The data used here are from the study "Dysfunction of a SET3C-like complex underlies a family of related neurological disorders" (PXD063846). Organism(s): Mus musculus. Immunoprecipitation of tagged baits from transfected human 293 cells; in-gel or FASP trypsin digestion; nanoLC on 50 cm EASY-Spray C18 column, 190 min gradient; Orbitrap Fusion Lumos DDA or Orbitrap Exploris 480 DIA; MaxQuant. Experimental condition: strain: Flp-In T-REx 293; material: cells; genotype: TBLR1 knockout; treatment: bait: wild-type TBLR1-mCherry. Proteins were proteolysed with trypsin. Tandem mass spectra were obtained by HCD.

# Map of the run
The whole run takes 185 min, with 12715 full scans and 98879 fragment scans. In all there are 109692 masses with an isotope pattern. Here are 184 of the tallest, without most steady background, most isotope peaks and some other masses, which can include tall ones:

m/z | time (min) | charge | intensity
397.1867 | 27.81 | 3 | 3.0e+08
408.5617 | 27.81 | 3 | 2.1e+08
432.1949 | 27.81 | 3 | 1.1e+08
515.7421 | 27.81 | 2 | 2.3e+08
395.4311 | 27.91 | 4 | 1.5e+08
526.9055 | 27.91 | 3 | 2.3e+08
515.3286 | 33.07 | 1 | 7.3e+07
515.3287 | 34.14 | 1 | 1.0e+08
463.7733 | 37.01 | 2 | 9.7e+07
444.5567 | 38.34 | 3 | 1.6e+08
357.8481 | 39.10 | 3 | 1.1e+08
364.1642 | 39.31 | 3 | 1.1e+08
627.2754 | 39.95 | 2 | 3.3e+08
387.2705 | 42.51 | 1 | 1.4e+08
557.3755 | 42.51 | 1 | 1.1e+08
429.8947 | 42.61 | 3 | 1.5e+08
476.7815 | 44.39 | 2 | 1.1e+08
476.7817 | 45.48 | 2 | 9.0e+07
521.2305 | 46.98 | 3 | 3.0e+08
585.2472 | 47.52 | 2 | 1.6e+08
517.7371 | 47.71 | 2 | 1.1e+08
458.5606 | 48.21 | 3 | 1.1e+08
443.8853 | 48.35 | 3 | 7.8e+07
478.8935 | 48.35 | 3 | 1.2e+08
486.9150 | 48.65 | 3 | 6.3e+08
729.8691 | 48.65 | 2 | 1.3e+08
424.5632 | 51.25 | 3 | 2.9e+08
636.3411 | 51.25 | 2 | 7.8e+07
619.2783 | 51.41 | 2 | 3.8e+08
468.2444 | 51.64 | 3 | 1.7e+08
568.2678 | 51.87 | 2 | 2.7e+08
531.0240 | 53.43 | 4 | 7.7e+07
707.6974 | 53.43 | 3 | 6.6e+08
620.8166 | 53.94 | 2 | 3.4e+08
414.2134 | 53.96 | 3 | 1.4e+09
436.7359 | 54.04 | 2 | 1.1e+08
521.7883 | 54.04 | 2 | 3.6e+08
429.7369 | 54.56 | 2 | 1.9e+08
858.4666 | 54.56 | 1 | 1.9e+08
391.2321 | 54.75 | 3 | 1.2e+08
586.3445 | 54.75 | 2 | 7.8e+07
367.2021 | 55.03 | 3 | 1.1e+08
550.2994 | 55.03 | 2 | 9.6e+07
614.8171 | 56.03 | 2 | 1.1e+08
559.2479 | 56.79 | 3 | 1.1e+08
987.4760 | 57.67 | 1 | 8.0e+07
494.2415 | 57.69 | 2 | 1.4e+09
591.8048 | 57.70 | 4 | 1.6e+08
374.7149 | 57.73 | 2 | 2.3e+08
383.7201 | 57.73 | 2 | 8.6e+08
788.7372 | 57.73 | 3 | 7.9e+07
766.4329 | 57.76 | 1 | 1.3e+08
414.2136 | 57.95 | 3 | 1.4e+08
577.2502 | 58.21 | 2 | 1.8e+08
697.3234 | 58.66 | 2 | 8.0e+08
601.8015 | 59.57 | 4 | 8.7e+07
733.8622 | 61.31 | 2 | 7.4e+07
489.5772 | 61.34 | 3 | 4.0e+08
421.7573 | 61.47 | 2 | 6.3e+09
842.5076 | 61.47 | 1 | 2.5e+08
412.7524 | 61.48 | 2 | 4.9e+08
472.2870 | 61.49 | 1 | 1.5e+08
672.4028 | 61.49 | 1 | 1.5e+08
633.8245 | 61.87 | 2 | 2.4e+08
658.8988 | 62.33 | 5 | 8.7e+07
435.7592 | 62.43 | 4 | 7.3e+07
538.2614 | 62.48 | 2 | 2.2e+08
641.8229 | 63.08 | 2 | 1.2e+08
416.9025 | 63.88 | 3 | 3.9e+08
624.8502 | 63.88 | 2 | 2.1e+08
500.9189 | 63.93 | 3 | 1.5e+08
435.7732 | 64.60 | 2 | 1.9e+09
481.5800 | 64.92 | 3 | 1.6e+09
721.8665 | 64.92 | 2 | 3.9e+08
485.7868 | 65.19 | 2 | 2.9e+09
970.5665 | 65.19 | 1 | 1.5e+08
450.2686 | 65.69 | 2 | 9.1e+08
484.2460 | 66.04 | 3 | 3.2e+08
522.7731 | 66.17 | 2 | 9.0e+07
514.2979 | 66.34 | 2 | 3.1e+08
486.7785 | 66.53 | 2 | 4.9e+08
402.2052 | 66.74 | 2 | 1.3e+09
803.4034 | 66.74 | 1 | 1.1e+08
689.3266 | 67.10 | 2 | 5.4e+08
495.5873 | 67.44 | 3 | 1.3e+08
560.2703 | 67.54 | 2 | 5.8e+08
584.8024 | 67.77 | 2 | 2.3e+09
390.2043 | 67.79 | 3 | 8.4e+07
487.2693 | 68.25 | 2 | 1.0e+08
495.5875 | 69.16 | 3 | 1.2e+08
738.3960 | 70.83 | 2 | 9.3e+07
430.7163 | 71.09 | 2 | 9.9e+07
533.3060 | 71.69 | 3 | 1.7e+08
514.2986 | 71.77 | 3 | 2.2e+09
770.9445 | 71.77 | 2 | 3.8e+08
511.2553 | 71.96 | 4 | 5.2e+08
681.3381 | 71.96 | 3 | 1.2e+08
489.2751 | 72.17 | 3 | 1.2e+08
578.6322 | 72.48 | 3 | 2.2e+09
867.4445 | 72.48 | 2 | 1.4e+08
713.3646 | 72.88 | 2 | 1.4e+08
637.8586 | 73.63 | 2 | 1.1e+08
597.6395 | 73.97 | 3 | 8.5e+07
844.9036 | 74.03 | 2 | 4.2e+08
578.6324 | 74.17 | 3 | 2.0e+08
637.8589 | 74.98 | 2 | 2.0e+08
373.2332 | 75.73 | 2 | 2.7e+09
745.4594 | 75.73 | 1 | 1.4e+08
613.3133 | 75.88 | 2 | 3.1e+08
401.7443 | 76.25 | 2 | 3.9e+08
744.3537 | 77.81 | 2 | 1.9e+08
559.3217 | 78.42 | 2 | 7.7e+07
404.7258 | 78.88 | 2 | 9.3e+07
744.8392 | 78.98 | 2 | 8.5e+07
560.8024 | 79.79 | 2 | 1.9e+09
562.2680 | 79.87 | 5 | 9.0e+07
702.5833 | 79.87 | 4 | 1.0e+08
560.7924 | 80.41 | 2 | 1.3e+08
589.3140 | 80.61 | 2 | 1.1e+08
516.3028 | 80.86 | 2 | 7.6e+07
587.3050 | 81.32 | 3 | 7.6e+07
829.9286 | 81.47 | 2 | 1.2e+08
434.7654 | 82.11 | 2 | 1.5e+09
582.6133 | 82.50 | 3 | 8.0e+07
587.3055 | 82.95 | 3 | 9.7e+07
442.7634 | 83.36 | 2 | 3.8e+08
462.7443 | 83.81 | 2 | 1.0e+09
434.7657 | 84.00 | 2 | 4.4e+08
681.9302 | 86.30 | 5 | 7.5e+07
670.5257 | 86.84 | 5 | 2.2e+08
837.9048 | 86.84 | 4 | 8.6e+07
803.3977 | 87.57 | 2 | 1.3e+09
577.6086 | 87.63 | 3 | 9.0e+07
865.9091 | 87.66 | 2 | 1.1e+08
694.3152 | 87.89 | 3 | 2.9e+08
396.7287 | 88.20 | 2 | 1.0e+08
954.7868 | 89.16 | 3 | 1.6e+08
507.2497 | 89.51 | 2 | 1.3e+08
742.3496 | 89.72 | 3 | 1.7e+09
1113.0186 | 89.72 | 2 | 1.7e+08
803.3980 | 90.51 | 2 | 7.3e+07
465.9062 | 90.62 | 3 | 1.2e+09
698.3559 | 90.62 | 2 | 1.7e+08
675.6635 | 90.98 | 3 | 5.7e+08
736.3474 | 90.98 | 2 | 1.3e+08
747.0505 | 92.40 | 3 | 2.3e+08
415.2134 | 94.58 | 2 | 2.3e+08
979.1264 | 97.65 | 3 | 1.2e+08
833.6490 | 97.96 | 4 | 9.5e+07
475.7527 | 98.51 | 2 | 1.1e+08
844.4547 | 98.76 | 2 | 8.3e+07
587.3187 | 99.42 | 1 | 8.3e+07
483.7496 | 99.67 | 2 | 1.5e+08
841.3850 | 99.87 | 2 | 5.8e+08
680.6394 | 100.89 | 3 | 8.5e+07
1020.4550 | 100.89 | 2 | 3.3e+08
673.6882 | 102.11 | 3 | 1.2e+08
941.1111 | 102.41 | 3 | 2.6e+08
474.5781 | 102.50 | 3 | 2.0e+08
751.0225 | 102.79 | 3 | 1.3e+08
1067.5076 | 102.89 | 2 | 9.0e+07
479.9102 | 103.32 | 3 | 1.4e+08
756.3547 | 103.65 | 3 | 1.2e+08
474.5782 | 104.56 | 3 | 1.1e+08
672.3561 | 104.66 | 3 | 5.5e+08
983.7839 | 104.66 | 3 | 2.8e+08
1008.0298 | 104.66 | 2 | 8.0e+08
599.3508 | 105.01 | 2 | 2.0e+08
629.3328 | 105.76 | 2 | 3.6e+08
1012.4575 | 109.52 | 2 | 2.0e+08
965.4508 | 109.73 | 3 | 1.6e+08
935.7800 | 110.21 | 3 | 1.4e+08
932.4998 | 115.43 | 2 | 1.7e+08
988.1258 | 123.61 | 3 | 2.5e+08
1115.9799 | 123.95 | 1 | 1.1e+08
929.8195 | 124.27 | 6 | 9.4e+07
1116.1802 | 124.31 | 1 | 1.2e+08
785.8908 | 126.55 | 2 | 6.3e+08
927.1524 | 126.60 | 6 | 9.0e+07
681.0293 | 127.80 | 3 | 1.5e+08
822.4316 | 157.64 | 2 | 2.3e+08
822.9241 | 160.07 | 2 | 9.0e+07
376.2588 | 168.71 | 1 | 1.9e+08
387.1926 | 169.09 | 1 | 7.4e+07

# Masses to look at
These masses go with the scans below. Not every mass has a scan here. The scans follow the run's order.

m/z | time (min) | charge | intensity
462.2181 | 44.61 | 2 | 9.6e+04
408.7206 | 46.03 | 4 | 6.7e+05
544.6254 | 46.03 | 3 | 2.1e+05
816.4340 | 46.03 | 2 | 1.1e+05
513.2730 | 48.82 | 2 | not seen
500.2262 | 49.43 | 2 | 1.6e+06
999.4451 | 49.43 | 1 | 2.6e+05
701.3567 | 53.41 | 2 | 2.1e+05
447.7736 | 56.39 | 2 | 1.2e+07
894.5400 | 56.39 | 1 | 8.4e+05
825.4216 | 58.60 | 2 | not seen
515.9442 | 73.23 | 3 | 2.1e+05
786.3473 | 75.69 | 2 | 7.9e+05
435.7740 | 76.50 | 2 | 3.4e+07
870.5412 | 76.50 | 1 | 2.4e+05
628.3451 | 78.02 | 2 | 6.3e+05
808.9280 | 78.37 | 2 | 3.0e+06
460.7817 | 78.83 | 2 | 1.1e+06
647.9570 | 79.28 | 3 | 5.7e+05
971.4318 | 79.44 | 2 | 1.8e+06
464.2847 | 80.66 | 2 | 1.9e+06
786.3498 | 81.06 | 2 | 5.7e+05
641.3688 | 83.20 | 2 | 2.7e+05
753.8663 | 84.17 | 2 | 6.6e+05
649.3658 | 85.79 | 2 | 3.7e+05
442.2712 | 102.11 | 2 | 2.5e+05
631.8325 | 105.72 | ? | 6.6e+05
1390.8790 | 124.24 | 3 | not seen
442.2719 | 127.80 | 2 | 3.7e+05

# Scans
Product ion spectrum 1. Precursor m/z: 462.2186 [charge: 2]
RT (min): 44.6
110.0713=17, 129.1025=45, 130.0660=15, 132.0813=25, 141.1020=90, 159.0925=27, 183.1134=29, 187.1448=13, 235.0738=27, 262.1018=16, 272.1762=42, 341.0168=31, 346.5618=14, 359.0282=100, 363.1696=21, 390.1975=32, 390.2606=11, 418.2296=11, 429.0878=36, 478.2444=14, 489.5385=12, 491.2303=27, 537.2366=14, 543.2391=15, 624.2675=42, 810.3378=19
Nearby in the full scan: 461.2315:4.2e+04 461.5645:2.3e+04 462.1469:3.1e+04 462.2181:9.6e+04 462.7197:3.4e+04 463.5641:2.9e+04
Labelled peaks:
- 262.10: y2
- 390.20: y3
- 537.24: y4
- 624.27: y5
- 810.34: y6
- 272.18: a2
- 363.17: internal-SM[Oxidation]K
- 491.23: internal-SM[Oxidation]KQ
- 159.09: imm W
Best hit: IWSM[Oxidation]KQD
Confidence: 0.99

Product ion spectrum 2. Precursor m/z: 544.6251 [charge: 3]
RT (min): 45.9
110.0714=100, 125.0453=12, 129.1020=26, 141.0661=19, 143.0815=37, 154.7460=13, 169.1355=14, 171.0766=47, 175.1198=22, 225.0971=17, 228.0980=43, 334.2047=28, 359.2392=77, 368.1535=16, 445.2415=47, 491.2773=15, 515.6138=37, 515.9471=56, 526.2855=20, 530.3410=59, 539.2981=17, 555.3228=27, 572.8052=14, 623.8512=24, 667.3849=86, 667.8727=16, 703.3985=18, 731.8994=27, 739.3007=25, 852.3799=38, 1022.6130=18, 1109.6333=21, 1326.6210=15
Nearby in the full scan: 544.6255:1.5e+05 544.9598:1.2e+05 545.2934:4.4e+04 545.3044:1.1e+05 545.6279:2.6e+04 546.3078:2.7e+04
Labelled peaks:
- 530.34: y4
- 334.20: y5^2
- 1022.61: y8
- 1109.63: y9
- 555.32: y9^2
- 623.85: y10^2
- 171.08: b2
- 228.10: b3
- 739.30: b8
- 852.38: b9
- 129.10: y1-18
- 368.15: b5-18
- 143.08: a2
- 225.10: internal-SH
- 110.07: imm H
Best hit: [Delta:H(2)C(2)]-SGGASHSELIHNLRK
Confidence: 0.85

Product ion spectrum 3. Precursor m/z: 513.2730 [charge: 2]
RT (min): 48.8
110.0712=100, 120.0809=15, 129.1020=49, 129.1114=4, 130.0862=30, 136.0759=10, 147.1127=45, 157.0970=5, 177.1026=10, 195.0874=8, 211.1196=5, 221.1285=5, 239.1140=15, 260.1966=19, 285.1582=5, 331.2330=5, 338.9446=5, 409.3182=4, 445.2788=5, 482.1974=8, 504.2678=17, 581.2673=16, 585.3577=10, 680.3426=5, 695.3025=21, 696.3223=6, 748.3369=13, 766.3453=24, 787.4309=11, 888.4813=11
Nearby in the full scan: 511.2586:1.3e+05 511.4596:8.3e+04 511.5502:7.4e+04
Labelled peaks:
- 147.11: y1
- 260.20: y2
- 331.23: y3
- 445.28: y4
- 787.43: y7
- 888.48: y8
- 239.11: b2
- 482.20: b4
- 581.27: b5
- 695.30: b6
- 766.35: b7
- 129.10: y1-18
- 130.09: y1-17
- 748.34: b7-18
- 211.12: a2
- 504.27: parent-18^2
- 110.07: imm H
Best hit: HTNEVNAIK
Confidence: 0.99

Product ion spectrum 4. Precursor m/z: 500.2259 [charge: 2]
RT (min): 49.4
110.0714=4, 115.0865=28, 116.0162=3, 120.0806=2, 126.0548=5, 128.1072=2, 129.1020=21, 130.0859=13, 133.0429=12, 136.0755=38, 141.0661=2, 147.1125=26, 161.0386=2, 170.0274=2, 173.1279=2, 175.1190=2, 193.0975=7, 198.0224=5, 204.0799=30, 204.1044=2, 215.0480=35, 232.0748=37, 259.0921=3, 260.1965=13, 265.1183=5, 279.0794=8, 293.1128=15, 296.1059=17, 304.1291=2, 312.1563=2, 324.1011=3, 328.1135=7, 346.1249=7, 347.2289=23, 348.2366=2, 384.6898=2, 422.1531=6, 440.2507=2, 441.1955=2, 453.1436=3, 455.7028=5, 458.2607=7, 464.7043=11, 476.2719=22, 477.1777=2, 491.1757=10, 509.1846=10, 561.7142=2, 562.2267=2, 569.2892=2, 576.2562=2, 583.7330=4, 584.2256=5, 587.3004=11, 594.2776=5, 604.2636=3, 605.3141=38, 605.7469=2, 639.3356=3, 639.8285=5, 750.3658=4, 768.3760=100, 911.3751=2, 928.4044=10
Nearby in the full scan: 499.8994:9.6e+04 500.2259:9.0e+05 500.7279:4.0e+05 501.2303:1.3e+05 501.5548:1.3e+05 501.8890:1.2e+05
Labelled peaks:
- 147.11: y1
- 260.20: y2
- 347.23: y3
- 476.27: y4
- 605.31: y5
- 768.38: y6
- 384.69: y6^2
- 928.40: y7
- 464.70: y7^2
- 232.07: b2
- 129.10: y1-18
- 130.09: y1-17
- 458.26: y4-18
- 587.30: y5-18
- 750.37: y6-18
- 911.38: y7-17
- 455.70: y7-18^2
- 204.08: a2
- 259.09: internal-EE
- 265.12: internal-YE-28
- 293.11: internal-YE
- 296.11: internal-C[Carbamidomethyl]Y-28
- 324.10: internal-C[Carbamidomethyl]Y
- 328.11: internal-EES-18
- 346.12: internal-EES
- 422.15: internal-YEE
- 453.14: internal-C[Carbamidomethyl]YE
- 509.18: internal-YEES
- 133.04: imm C(cam)
- 136.08: imm Y
Best hit: AC[Carbamidomethyl]YEESLK
Confidence: 0.99

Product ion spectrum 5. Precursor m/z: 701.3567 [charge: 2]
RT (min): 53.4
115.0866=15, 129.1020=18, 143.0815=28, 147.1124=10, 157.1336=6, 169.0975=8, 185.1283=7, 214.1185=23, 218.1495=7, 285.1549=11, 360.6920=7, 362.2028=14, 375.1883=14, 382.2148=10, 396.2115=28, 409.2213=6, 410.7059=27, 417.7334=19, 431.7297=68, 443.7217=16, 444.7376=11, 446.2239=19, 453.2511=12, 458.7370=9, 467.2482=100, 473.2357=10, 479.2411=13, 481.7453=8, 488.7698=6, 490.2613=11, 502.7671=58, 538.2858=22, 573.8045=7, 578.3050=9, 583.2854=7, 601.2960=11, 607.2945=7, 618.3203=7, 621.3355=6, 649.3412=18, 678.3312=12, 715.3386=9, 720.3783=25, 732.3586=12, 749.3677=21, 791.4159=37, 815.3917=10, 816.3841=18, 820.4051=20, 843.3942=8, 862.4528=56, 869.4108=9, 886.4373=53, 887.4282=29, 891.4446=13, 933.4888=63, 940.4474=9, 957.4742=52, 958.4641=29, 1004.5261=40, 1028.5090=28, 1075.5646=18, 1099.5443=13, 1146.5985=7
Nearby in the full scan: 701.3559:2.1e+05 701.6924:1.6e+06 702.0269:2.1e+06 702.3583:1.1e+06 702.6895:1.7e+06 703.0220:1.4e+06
Labelled peaks:
- 147.11: y1
- 218.15: y2
- 362.20: y4
- 490.26: y5
- 618.32: y6
- 732.36: y7
- 143.08: b2
- 214.12: b3
- 285.15: b4
- 129.10: y1-18
- 473.24: y5-17
- 601.30: y6-17
- 715.34: y7-17
- 815.39: y8-18
- 816.38: y8-17
- 886.44: y9-18
- 887.43: y9-17
- 443.72: y9-18^2
- 957.47: y10-18
- 958.46: y10-17
- 479.24: y10-18^2
- 1028.51: y11-18
- 1099.54: y12-18
- 409.22: b6-18
- 115.09: a2
Best hit: AAAAAAAATNQQGSAK
Confidence: 0.99

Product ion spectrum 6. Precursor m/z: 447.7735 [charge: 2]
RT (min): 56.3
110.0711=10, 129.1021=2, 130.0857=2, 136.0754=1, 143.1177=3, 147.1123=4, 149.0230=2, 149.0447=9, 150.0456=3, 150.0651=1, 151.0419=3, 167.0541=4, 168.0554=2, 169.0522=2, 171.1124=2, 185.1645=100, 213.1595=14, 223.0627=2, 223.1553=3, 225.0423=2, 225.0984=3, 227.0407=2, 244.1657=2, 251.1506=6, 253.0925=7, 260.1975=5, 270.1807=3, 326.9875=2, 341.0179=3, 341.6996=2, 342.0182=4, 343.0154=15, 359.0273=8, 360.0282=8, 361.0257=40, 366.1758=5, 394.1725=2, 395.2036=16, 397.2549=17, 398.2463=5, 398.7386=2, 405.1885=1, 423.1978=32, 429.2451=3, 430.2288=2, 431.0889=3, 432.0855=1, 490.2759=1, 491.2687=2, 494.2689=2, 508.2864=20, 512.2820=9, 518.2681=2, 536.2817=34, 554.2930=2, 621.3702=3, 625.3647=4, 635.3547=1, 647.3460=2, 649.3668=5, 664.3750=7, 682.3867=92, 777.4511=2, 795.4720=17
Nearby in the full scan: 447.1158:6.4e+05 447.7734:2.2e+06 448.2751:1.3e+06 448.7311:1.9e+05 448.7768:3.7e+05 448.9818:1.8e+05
Labelled peaks:
- 147.11: y1
- 260.20: y2
- 397.25: y3
- 512.28: y4
- 625.36: y5
- 682.39: y6
- 341.70: y6^2
- 795.47: y7
- 213.16: b2
- 270.18: b3
- 635.35: b6
- 129.10: y1-18
- 130.09: y1-17
- 494.27: y4-18
- 664.38: y6-18
- 185.16: a2
- 143.12: internal-IG-28
- 171.11: internal-IG
- 223.16: internal-HI-28
- 225.10: internal-DH-28
- 251.15: internal-HI
- 253.09: internal-DH
- 366.18: internal-IDH
- 423.20: internal-GIDH
- 110.07: imm H
Best hit: VIGIDHIK
Confidence: 0.99

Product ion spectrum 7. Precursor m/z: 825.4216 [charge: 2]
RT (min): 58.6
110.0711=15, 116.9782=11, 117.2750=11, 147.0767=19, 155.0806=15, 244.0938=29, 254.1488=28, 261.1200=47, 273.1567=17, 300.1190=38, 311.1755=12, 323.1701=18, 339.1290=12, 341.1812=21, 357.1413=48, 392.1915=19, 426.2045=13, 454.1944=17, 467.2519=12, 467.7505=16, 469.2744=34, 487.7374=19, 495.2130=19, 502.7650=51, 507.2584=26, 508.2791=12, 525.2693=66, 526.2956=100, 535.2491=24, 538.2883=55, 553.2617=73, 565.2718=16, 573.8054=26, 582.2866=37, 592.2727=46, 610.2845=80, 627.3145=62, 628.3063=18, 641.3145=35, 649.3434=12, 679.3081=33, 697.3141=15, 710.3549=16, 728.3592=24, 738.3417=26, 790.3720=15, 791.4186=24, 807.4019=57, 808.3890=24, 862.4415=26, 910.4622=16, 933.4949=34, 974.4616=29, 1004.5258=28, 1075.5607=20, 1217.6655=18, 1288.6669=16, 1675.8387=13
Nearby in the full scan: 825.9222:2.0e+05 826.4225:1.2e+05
Labelled peaks:
- 147.08: y1
- 261.12: y2
- 649.34: b6
- 791.42: b8
- 862.44: b9
- 933.49: b10
- 467.25: b10^2
- 1004.53: b11
- 502.77: b11^2
- 1075.56: b12
- 538.29: b12^2
- 573.81: b13^2
- 1288.67: b15
- 244.09: y2-17
- 628.31: y7-18
- 110.07: imm H
Best hit: LAQQHAAAAAAAAAATNQ
Confidence: 0.99

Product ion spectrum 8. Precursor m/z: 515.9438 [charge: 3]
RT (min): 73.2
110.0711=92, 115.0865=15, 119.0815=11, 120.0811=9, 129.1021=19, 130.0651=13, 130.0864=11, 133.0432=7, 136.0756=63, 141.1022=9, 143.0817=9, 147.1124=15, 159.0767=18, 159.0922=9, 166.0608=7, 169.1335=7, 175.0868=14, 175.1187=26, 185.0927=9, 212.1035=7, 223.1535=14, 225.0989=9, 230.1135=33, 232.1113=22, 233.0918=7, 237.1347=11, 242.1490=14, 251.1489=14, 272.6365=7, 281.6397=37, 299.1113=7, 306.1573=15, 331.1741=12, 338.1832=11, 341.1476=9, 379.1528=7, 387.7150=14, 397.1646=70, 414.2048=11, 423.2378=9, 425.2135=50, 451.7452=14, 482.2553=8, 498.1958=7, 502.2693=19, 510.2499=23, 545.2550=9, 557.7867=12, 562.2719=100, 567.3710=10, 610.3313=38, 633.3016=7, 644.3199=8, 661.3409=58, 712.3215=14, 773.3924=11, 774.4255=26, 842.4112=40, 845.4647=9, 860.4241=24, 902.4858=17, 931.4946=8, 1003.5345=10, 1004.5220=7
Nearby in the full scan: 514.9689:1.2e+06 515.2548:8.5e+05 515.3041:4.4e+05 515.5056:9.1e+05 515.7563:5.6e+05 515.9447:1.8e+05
Labelled peaks:
- 175.12: y1
- 225.10: y3^2
- 562.27: y4
- 281.64: y4^2
- 338.18: y5^2
- 774.43: y6
- 387.72: y6^2
- 902.49: y7
- 451.75: y7^2
- 1003.53: y8
- 502.27: y8^2
- 545.26: y4-17
- 133.04: imm C(cam)
Best hit: SVKNNTQVLINC[Carbamidomethyl]R
Confidence: 0.99

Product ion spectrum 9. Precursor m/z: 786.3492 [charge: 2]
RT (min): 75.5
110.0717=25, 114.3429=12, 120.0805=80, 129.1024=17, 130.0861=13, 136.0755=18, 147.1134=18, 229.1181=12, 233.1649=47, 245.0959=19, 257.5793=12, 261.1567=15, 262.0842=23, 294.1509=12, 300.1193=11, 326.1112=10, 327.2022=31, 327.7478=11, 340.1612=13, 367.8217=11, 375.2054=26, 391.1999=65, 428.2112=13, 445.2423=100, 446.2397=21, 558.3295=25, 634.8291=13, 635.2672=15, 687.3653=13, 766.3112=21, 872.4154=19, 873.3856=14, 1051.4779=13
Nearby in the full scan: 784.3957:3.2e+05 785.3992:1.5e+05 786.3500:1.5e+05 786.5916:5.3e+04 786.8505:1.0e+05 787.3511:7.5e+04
Labelled peaks:
- 147.11: y1
- 294.15: y2
- 391.20: y3
- 635.27: y5
- 766.31: y6
- 261.16: b2
- 375.21: b3
- 129.10: y1-18
- 130.09: y1-17
- 327.20: y3-64
- 872.42: y8-64
- 233.16: a2
- 245.10: internal-PM[Oxidation]
- 262.08: internal-NM[Oxidation]
- 120.08: imm F
Best hit: FINM[Oxidation]NGLMEDPM[Oxidation]K
Confidence: 0.98

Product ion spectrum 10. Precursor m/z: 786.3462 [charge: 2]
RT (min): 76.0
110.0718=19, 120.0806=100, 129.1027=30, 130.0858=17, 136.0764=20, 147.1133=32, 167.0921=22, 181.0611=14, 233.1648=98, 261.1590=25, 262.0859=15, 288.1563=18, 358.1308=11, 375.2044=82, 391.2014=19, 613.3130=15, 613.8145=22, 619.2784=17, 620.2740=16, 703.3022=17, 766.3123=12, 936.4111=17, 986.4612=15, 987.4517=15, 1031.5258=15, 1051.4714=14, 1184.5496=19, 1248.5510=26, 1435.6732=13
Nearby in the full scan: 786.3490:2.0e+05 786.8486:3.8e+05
The same precursor as scan 9 and at about the same time. A modification may sit on another residue here, which would move the fragments between the two sites. Shared peaks include scan 9's b2, b3, y1 and y6.
Labelled peaks:
- 147.11: y1
- 619.28: y5
- 766.31: y6
- 936.41: y8
- 261.16: b2
- 375.20: b3
- 129.10: y1-18
- 130.09: y1-17
- 986.46: y9-64
- 233.16: a2
- 262.09: internal-NM[Oxidation]
- 120.08: imm F
Best hit: FINM[Oxidation]NGLM[Oxidation]EDPMK
Confidence: 0.90
Not ruled out: FINM[Oxidation]NGLMEDPM[Oxidation]K, probability 0.10

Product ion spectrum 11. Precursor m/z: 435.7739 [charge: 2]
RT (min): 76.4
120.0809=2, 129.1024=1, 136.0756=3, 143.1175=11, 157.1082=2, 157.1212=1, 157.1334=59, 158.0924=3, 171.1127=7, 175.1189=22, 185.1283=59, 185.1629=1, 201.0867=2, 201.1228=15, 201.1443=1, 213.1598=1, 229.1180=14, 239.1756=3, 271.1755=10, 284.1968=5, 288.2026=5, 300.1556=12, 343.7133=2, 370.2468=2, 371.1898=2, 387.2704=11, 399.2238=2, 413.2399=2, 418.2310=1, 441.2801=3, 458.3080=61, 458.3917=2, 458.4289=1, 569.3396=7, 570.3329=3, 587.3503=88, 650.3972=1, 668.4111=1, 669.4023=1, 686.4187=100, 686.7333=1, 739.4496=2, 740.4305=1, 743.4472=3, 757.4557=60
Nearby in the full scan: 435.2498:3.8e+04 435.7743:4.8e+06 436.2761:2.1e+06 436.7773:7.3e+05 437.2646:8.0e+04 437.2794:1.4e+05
Labelled peaks:
- 175.12: y1
- 288.20: y2
- 387.27: y3
- 458.31: y4
- 587.35: y5
- 686.42: y6
- 343.71: y6^2
- 757.46: y7
- 185.13: b2
- 284.20: b3
- 413.24: b4
- 157.11: y1-18
- 158.09: y1-17
- 271.18: y2-17
- 370.25: y3-17
- 441.28: y4-17
- 569.34: y5-18
- 668.41: y6-18
- 739.45: y7-18
- 740.43: y7-17
- 157.13: a2
- 143.12: internal-AV-28
- 171.11: internal-AV
- 185.16: internal-VL-28
- 201.09: internal-EA
- 201.12: internal-VE-28
- 213.16: internal-VL
- 229.12: internal-VE
- 300.16: internal-AVE
- 371.19: internal-AVEA
- 399.22: internal-VEAV
Best hit: LAVEAVLR
Confidence: 0.99

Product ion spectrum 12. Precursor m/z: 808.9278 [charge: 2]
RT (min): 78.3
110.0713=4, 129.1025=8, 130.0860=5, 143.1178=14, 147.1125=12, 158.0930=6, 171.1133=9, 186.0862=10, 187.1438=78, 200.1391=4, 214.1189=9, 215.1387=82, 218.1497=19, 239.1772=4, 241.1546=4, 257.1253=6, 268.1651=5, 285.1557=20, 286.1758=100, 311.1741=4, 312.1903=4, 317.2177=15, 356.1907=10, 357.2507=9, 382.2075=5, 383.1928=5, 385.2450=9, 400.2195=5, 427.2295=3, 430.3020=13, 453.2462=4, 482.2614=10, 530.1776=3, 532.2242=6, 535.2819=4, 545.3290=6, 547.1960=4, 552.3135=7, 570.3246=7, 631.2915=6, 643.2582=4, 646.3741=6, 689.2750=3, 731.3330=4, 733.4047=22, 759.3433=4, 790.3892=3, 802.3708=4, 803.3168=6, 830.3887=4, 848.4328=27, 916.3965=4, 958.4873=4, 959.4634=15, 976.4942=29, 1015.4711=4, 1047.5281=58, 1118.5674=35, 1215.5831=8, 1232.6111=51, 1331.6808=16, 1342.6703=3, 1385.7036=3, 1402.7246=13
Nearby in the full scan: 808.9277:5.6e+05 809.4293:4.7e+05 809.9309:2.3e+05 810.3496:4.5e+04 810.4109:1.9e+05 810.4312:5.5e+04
Labelled peaks:
- 147.11: y1
- 218.15: y2
- 317.22: y3
- 430.30: y4
- 545.33: y5
- 646.37: y6
- 733.40: y7
- 848.43: y8
- 976.49: y9
- 1047.53: y10
- 1118.57: y11
- 1232.61: y12
- 1331.68: y13
- 1402.72: y14
- 215.14: b2
- 286.18: b3
- 385.25: b4
- 570.32: b6
- 129.10: y1-18
- 130.09: y1-17
- 200.14: y2-18
- 958.49: y9-18
- 959.46: y9-17
- 1215.58: y12-17
- 268.17: b3-18
- 482.26: b5-17
- 552.31: b6-18
- 187.14: a2
- 357.25: a4
- 143.12: internal-AV-28
- 158.09: internal-NA-28
- 171.11: internal-AV
- 186.09: internal-NA
- 214.12: internal-VN
- 257.13: internal-NAA
- 285.16: internal-AVN
- 356.19: internal-AVNA
Best hit: TLAVNAAQDSTDLVAK
Confidence: 0.99

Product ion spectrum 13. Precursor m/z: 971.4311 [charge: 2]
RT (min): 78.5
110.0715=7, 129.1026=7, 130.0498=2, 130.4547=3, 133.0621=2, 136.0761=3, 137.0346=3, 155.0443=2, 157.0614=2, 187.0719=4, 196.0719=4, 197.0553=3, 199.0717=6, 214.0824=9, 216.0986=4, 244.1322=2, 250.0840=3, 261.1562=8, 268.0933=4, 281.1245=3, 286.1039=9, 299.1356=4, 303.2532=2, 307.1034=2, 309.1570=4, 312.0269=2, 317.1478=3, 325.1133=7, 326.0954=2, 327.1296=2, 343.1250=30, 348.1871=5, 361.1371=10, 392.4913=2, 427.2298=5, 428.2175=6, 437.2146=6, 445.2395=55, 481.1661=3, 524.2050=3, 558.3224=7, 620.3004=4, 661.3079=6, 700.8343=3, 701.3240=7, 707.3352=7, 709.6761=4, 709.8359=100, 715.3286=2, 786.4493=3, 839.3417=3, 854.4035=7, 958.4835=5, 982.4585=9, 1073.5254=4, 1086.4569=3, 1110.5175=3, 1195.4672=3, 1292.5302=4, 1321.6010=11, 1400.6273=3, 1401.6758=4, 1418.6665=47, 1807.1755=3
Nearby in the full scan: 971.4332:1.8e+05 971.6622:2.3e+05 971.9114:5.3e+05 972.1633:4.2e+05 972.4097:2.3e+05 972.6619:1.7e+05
Labelled peaks:
- 620.30: y5
- 707.34: y6
- 854.40: y7
- 982.46: y9
- 1110.52: y10
- 1321.60: y12
- 661.31: y12^2
- 1418.67: y13
- 709.84: y13^2
- 130.05: b1
- 361.14: b4
- 524.21: b5
- 700.83: y13-18^2
- 701.32: y13-17^2
- 199.07: b2-18
- 286.10: b3-18
- 343.13: b4-18
- 216.10: internal-QS
- 309.16: internal-PPN
- 437.21: internal-PPNQ
- 136.08: imm Y
Best hit: [Acetyl]-SSSGYPPNQGAFSTEQSR
Confidence: 0.99

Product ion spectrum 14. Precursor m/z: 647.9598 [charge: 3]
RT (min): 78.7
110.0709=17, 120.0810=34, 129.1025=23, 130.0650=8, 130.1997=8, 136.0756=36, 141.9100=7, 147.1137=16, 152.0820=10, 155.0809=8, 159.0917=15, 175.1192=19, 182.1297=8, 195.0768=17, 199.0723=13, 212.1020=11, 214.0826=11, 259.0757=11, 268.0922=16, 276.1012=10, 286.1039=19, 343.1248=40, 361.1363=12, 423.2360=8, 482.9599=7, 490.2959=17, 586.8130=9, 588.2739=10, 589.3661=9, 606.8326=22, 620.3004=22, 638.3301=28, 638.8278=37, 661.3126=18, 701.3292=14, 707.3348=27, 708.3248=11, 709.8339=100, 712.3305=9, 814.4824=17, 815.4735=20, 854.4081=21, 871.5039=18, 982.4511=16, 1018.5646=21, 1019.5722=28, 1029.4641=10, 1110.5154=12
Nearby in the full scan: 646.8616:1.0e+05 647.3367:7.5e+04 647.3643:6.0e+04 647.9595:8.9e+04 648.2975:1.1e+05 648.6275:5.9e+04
Same neutral mass as scan 13, in a different charge state and at about the same time. The peaks in common include that scan's b4, y5, y6, y7, y9, y10, y12^2 and y13^2.
Labelled peaks:
- 175.12: y1
- 620.30: y5
- 707.33: y6
- 854.41: y7
- 982.45: y9
- 1110.52: y10
- 661.31: y12^2
- 709.83: y13^2
- 361.14: b4
- 701.33: y13-17^2
- 199.07: b2-18
- 286.10: b3-18
- 343.12: b4-18
- 212.10: internal-PN
- 120.08: imm F
- 136.08: imm Y
Best hit: [Acetyl]-SSSGYPPNQGAFSTEQSR
Confidence: 0.99

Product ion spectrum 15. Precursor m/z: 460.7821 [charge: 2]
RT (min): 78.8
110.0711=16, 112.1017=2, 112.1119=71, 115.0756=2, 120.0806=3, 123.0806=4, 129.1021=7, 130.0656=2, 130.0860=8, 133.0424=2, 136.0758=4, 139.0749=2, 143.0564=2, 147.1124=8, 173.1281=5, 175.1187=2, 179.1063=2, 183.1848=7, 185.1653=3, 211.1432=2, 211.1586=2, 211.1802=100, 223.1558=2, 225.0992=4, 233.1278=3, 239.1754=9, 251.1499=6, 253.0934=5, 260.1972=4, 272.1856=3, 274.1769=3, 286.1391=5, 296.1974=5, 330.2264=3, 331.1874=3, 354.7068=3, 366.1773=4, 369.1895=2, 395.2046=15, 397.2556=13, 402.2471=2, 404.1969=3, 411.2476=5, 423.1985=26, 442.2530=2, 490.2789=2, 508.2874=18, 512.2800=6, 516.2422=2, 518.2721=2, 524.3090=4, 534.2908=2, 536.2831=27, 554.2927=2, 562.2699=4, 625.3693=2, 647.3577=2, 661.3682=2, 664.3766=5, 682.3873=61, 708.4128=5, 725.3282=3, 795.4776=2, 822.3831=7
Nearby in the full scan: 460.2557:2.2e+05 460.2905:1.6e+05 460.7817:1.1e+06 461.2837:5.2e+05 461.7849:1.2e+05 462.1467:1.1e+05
Against scan 6, the neutral mass is about 26.02 Da heavier. Shared peaks include scan 6's y1, y2, y3, y4, y5, y6 and y7. Moved by the same mass: that scan's b2 to 239.18, b3 to 296.20, b6 to 661.37.
Labelled peaks:
- 147.11: y1
- 260.20: y2
- 397.26: y3
- 512.28: y4
- 625.37: y5
- 682.39: y6
- 795.48: y7
- 239.18: b2
- 296.20: b3
- 524.31: b5
- 661.37: b6
- 331.19: b6^2
- 129.10: y1-18
- 130.09: y1-17
- 664.38: y6-18
- 211.18: a2
- 223.16: internal-HI-28
- 225.10: internal-DH-28
- 251.15: internal-HI
- 253.09: internal-DH
- 286.14: internal-GID
- 366.18: internal-IDH
- 423.20: internal-GIDH
- 110.07: imm H
Best hit: [Delta:H(2)C(2)]-VIGIDHIK
Confidence: 0.80

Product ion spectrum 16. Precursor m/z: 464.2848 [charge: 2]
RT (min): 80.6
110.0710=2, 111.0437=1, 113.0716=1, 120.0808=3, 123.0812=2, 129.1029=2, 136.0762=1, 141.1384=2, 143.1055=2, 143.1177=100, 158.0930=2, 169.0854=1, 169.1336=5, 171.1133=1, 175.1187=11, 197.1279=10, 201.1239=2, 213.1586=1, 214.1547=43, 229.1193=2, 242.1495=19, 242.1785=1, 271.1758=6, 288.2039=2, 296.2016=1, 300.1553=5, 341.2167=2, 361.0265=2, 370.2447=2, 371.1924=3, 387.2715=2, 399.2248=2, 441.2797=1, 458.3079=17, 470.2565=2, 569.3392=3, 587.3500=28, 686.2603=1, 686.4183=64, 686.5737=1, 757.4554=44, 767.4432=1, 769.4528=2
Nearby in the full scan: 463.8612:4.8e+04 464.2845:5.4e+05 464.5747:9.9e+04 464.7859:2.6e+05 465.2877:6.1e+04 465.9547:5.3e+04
Compared with scan 11, this peptide measures about 57.02 Da heavier. Shared peaks include that scan's y1, y2, y3, y4, y5, y6 and y7. Moved by the same mass: scan 11's b2 to 242.15, b3 to 341.22, b4 to 470.26.
Labelled peaks:
- 175.12: y1
- 288.20: y2
- 387.27: y3
- 458.31: y4
- 587.35: y5
- 686.42: y6
- 757.46: y7
- 171.11: b1
- 242.15: b2
- 341.22: b3
- 470.26: b4
- 158.09: y1-17
- 271.18: y2-17
- 370.24: y3-17
- 441.28: y4-17
- 569.34: y5-18
- 143.12: a1
- 214.15: a2
- 201.12: internal-VE-28
- 213.16: internal-VL
- 229.12: internal-VE
- 300.16: internal-AVE
- 371.19: internal-AVEA
- 399.22: internal-VEAV
Best hit: [Carbamidomethyl]-LAVEAVLR
Confidence: 0.90

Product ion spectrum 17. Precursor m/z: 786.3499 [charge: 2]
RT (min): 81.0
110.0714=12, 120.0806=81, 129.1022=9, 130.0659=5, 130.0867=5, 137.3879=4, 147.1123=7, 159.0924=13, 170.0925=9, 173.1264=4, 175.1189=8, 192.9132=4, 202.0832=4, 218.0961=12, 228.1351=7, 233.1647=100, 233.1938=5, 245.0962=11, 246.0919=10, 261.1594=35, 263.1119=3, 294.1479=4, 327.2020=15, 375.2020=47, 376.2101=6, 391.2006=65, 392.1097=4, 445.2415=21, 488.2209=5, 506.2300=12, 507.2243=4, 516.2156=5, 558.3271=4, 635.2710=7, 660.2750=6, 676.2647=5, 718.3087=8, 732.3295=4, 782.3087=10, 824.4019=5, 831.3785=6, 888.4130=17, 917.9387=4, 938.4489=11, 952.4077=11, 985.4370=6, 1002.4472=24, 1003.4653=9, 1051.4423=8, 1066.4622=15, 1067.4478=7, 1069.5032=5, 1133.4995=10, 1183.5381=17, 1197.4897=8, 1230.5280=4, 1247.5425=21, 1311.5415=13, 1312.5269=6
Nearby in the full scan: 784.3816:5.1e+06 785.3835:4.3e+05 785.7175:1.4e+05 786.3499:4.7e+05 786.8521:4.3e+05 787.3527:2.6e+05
Same precursor as scan 9, but 6 min later. A modification may sit on another residue here, which would move the fragments between the two sites. Recurring here: that scan's b2, b3, y1, y2, y3 and y5.
Labelled peaks:
- 147.11: y1
- 294.15: y2
- 391.20: y3
- 506.23: y4
- 635.27: y5
- 782.31: y6
- 952.41: y8
- 1197.49: y10
- 1311.54: y11
- 261.16: b2
- 375.20: b3
- 1066.46: b9
- 129.10: y1-18
- 130.09: y1-17
- 327.20: y3-64
- 488.22: y4-18
- 718.31: y6-64
- 888.41: y8-64
- 1133.50: y10-64
- 1247.54: y11-64
- 660.28: b6-17
- 233.16: a2
- 218.10: internal-NM-28
- 228.14: internal-IN
- 245.10: internal-PM[Oxidation]
- 246.09: internal-NM
- 392.11: internal-M[Oxidation]ED
- 120.08: imm F
Best hit: FINMNGLM[Oxidation]EDPM[Oxidation]K
Confidence: 0.99

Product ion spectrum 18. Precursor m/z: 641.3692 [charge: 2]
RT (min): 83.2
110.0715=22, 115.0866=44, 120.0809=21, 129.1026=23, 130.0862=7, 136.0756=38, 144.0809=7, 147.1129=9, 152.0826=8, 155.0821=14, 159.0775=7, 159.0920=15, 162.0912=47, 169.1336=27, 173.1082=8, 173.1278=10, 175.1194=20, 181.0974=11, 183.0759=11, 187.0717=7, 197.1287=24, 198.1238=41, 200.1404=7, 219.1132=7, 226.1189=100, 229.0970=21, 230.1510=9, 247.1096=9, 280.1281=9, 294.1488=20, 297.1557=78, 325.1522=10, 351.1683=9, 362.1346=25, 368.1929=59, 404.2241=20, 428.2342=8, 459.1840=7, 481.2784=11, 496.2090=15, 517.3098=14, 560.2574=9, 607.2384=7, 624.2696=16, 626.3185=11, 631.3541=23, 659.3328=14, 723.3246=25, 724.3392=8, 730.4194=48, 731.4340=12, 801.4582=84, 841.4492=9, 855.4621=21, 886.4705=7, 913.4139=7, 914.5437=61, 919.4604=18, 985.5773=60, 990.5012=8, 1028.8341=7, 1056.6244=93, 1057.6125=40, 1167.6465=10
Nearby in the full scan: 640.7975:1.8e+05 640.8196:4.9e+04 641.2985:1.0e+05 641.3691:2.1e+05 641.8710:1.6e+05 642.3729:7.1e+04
Labelled peaks:
- 175.12: y1
- 404.22: y4
- 517.31: y5
- 631.35: y6
- 730.42: y7
- 801.46: y8
- 914.54: y9
- 985.58: y10
- 1056.62: y11
- 226.12: b2
- 297.16: b3
- 368.19: b4
- 481.28: b5
- 1167.65: y12-17
- 280.13: b3-17
- 351.17: b4-17
- 198.12: a2
- 159.08: internal-SA
Best hit: [Delta:H(2)C(2)]-AQAALAVNISAAR
Confidence: 0.90

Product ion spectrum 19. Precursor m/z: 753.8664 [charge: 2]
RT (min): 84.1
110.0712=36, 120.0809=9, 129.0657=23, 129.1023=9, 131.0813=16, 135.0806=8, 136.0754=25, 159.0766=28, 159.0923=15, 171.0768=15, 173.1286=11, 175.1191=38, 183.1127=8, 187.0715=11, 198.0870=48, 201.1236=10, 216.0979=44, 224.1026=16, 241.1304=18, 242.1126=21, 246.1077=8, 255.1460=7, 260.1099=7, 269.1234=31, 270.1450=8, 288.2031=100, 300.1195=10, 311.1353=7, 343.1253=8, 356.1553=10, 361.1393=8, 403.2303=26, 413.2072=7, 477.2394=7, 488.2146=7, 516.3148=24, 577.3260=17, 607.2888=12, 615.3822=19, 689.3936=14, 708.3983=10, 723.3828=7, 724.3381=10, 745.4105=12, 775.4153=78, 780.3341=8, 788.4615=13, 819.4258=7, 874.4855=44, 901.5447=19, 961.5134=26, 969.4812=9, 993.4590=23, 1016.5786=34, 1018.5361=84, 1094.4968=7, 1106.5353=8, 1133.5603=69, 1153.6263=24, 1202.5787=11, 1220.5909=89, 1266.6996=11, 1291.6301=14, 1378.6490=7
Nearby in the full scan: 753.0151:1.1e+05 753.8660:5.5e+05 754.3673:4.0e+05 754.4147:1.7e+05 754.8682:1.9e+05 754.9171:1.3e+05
Labelled peaks:
- 175.12: y1
- 288.20: y2
- 403.23: y3
- 516.31: y4
- 615.38: y5
- 775.42: y6
- 874.49: y7
- 961.51: y8
- 1018.54: y9
- 1133.56: y10
- 1220.59: y11
- 1291.63: y12
- 129.07: b2
- 216.10: b3
- 1202.58: y11-18
- 198.09: b3-18
- 269.12: b4-18
- 356.16: b5-18
- 131.08: internal-AS-28
- 159.08: internal-AS
- 246.11: internal-SAS
- 488.21: internal-C[Carbamidomethyl]VLD
Best hit: GASASDGSVC[Carbamidomethyl]VLDLR
Confidence: 0.99

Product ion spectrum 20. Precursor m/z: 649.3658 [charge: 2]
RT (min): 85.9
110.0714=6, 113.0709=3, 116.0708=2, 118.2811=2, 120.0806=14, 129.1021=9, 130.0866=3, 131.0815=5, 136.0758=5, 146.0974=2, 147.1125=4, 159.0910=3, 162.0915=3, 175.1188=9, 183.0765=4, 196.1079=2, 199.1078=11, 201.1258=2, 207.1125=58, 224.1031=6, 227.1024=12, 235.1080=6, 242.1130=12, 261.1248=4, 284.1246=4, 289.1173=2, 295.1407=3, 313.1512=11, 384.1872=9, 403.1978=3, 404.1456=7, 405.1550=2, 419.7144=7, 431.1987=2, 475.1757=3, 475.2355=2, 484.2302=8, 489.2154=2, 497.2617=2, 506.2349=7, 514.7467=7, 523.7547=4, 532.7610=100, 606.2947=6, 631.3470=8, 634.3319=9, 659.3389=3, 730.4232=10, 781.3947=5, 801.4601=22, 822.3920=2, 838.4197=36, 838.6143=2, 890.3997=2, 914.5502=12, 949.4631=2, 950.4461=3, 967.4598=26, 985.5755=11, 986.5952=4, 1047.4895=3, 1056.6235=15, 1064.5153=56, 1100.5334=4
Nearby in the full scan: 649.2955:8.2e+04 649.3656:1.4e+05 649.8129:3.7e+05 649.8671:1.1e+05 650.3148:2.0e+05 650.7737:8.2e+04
Relative to scan 18, this peptide measures about 15.99 Da heavier. The peaks in common include that scan's y1, y6, y7, y8, y9, y10 and y11. Shifted by that mass: that scan's b2 to 242.11, b3 to 313.15, b4 to 384.19.
Labelled peaks:
- 175.12: y1
- 631.35: y6
- 730.42: y7
- 801.46: y8
- 914.55: y9
- 985.58: y10
- 1056.62: y11
- 242.11: b2
- 313.15: b3
- 384.19: b4
- 224.10: b2-18
- 295.14: b3-18
Best hit: [Acetyl]-AQAALAVNISAAR
Confidence: 0.85

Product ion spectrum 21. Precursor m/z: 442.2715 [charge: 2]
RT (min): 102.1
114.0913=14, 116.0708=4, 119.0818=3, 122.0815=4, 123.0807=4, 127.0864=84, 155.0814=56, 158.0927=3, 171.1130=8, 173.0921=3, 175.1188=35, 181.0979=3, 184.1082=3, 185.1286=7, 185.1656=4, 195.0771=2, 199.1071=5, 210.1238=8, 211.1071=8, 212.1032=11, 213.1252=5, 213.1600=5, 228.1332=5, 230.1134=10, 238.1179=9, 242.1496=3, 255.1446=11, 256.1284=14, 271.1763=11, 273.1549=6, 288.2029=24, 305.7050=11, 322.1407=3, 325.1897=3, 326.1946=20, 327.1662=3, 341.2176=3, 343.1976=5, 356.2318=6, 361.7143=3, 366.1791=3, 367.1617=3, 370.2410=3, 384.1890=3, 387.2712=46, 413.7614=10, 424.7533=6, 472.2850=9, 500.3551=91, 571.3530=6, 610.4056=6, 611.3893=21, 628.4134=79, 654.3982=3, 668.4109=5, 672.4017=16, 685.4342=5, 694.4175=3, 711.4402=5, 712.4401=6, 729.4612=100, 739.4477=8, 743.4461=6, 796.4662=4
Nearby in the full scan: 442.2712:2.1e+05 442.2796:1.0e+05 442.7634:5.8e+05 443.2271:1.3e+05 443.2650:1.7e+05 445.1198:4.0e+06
Labelled peaks:
- 175.12: y1
- 288.20: y2
- 387.27: y3
- 500.36: y4
- 628.41: y5
- 729.46: y6
- 413.76: y7^2
- 155.08: b2
- 256.13: b3
- 384.19: b4
- 158.09: y1-17
- 271.18: y2-17
- 370.24: y3-17
- 611.39: y5-17
- 712.44: y6-17
- 356.23: y6-18^2
- 238.12: b3-18
- 366.18: b4-18
- 367.16: b4-17
- 127.09: a2
- 228.13: a3
- 171.11: internal-PT-28
- 181.10: internal-PT-18
- 185.17: internal-LV-28
- 199.11: internal-PT
- 212.10: internal-TQ-18
- 213.16: internal-LV
- 230.11: internal-TQ
- 242.15: internal-QL
- 325.19: internal-TQL-18
- 327.17: internal-PTQ
- 341.22: internal-QLV
- 343.20: internal-TQL
Best hit: GPTQLVLR
Confidence: 0.99

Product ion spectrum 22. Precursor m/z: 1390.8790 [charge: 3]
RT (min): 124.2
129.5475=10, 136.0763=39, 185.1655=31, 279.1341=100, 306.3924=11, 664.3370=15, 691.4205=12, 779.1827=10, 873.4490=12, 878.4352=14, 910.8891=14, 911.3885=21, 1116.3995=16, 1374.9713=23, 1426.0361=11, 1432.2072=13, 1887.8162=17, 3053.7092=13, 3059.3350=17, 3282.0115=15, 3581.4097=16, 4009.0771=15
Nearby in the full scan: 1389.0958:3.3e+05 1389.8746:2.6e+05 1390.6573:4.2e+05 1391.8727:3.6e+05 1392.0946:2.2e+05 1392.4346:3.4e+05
Labelled peaks: none made
Best hit: unidentified

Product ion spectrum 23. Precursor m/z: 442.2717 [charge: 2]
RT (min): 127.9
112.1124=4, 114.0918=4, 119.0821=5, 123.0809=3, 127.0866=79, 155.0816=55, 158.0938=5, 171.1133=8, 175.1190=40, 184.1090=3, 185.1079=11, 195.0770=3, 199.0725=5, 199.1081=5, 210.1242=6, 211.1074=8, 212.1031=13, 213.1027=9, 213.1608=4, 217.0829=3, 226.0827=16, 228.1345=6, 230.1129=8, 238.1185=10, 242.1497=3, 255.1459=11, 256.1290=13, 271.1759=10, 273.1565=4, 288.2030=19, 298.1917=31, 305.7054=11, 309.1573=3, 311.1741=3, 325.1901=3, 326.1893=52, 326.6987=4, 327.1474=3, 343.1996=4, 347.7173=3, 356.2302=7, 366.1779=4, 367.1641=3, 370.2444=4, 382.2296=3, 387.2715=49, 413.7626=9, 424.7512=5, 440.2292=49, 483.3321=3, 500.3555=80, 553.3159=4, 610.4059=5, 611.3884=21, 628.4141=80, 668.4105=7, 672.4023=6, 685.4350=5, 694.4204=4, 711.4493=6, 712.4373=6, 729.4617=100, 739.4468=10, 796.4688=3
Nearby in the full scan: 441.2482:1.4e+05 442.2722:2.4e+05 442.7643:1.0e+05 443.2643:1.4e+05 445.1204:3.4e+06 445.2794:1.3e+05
Same precursor as scan 21, but 26 min later. Shared peaks include scan 21's b3, y1, y2, y3, y4, y5, y6 and y7^2.
Labelled peaks:
- 175.12: y1
- 288.20: y2
- 387.27: y3
- 500.36: y4
- 628.41: y5
- 729.46: y6
- 413.76: y7^2
- 155.08: b2
- 256.13: b3
- 158.09: y1-17
- 271.18: y2-17
- 370.24: y3-17
- 483.33: y4-17
- 611.39: y5-17
- 711.45: y6-18
- 712.44: y6-17
- 356.23: y6-18^2
- 238.12: b3-18
- 366.18: b4-18
- 367.16: b4-17
- 127.09: a2
- 228.13: a3
- 171.11: internal-PT-28
- 199.11: internal-PT
- 212.10: internal-TQ-18
- 213.16: internal-LV
- 230.11: internal-TQ
- 242.15: internal-QL
- 343.20: internal-TQL
Best hit: GPTQLVLR
Confidence: 0.99

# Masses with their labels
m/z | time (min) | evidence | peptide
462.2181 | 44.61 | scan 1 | IWSM[Oxidation]KQD
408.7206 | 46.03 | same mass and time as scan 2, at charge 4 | [Delta:H(2)C(2)]-SGGASHSELIHNLRK
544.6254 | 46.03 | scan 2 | [Delta:H(2)C(2)]-SGGASHSELIHNLRK
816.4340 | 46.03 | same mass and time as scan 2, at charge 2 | [Delta:H(2)C(2)]-SGGASHSELIHNLRK
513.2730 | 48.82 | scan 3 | HTNEVNAIK
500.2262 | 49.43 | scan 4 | AC[Carbamidomethyl]YEESLK
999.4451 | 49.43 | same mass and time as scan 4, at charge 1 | AC[Carbamidomethyl]YEESLK
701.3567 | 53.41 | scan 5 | AAAAAAAATNQQGSAK
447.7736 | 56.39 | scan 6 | VIGIDHIK
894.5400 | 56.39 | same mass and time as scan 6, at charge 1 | VIGIDHIK
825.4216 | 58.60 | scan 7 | LAQQHAAAAAAAAAATNQ
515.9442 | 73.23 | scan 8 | SVKNNTQVLINC[Carbamidomethyl]R
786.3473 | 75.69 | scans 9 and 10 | FINM[Oxidation]NGLMEDPM[Oxidation]K
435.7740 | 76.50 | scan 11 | LAVEAVLR
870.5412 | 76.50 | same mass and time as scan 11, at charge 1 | LAVEAVLR
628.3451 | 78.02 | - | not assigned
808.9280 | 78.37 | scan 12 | TLAVNAAQDSTDLVAK
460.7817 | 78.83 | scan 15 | [Delta:H(2)C(2)]-VIGIDHIK (uncertain)
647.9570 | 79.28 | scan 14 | [Acetyl]-SSSGYPPNQGAFSTEQSR
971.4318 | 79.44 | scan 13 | [Acetyl]-SSSGYPPNQGAFSTEQSR
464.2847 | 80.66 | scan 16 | [Carbamidomethyl]-LAVEAVLR
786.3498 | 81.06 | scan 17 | FINMNGLM[Oxidation]EDPM[Oxidation]K
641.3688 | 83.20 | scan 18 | [Delta:H(2)C(2)]-AQAALAVNISAAR
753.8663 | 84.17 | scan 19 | GASASDGSVC[Carbamidomethyl]VLDLR
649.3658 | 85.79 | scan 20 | [Acetyl]-AQAALAVNISAAR
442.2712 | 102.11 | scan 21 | GPTQLVLR
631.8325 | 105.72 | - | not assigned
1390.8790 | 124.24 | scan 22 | not assigned
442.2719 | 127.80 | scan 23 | GPTQLVLR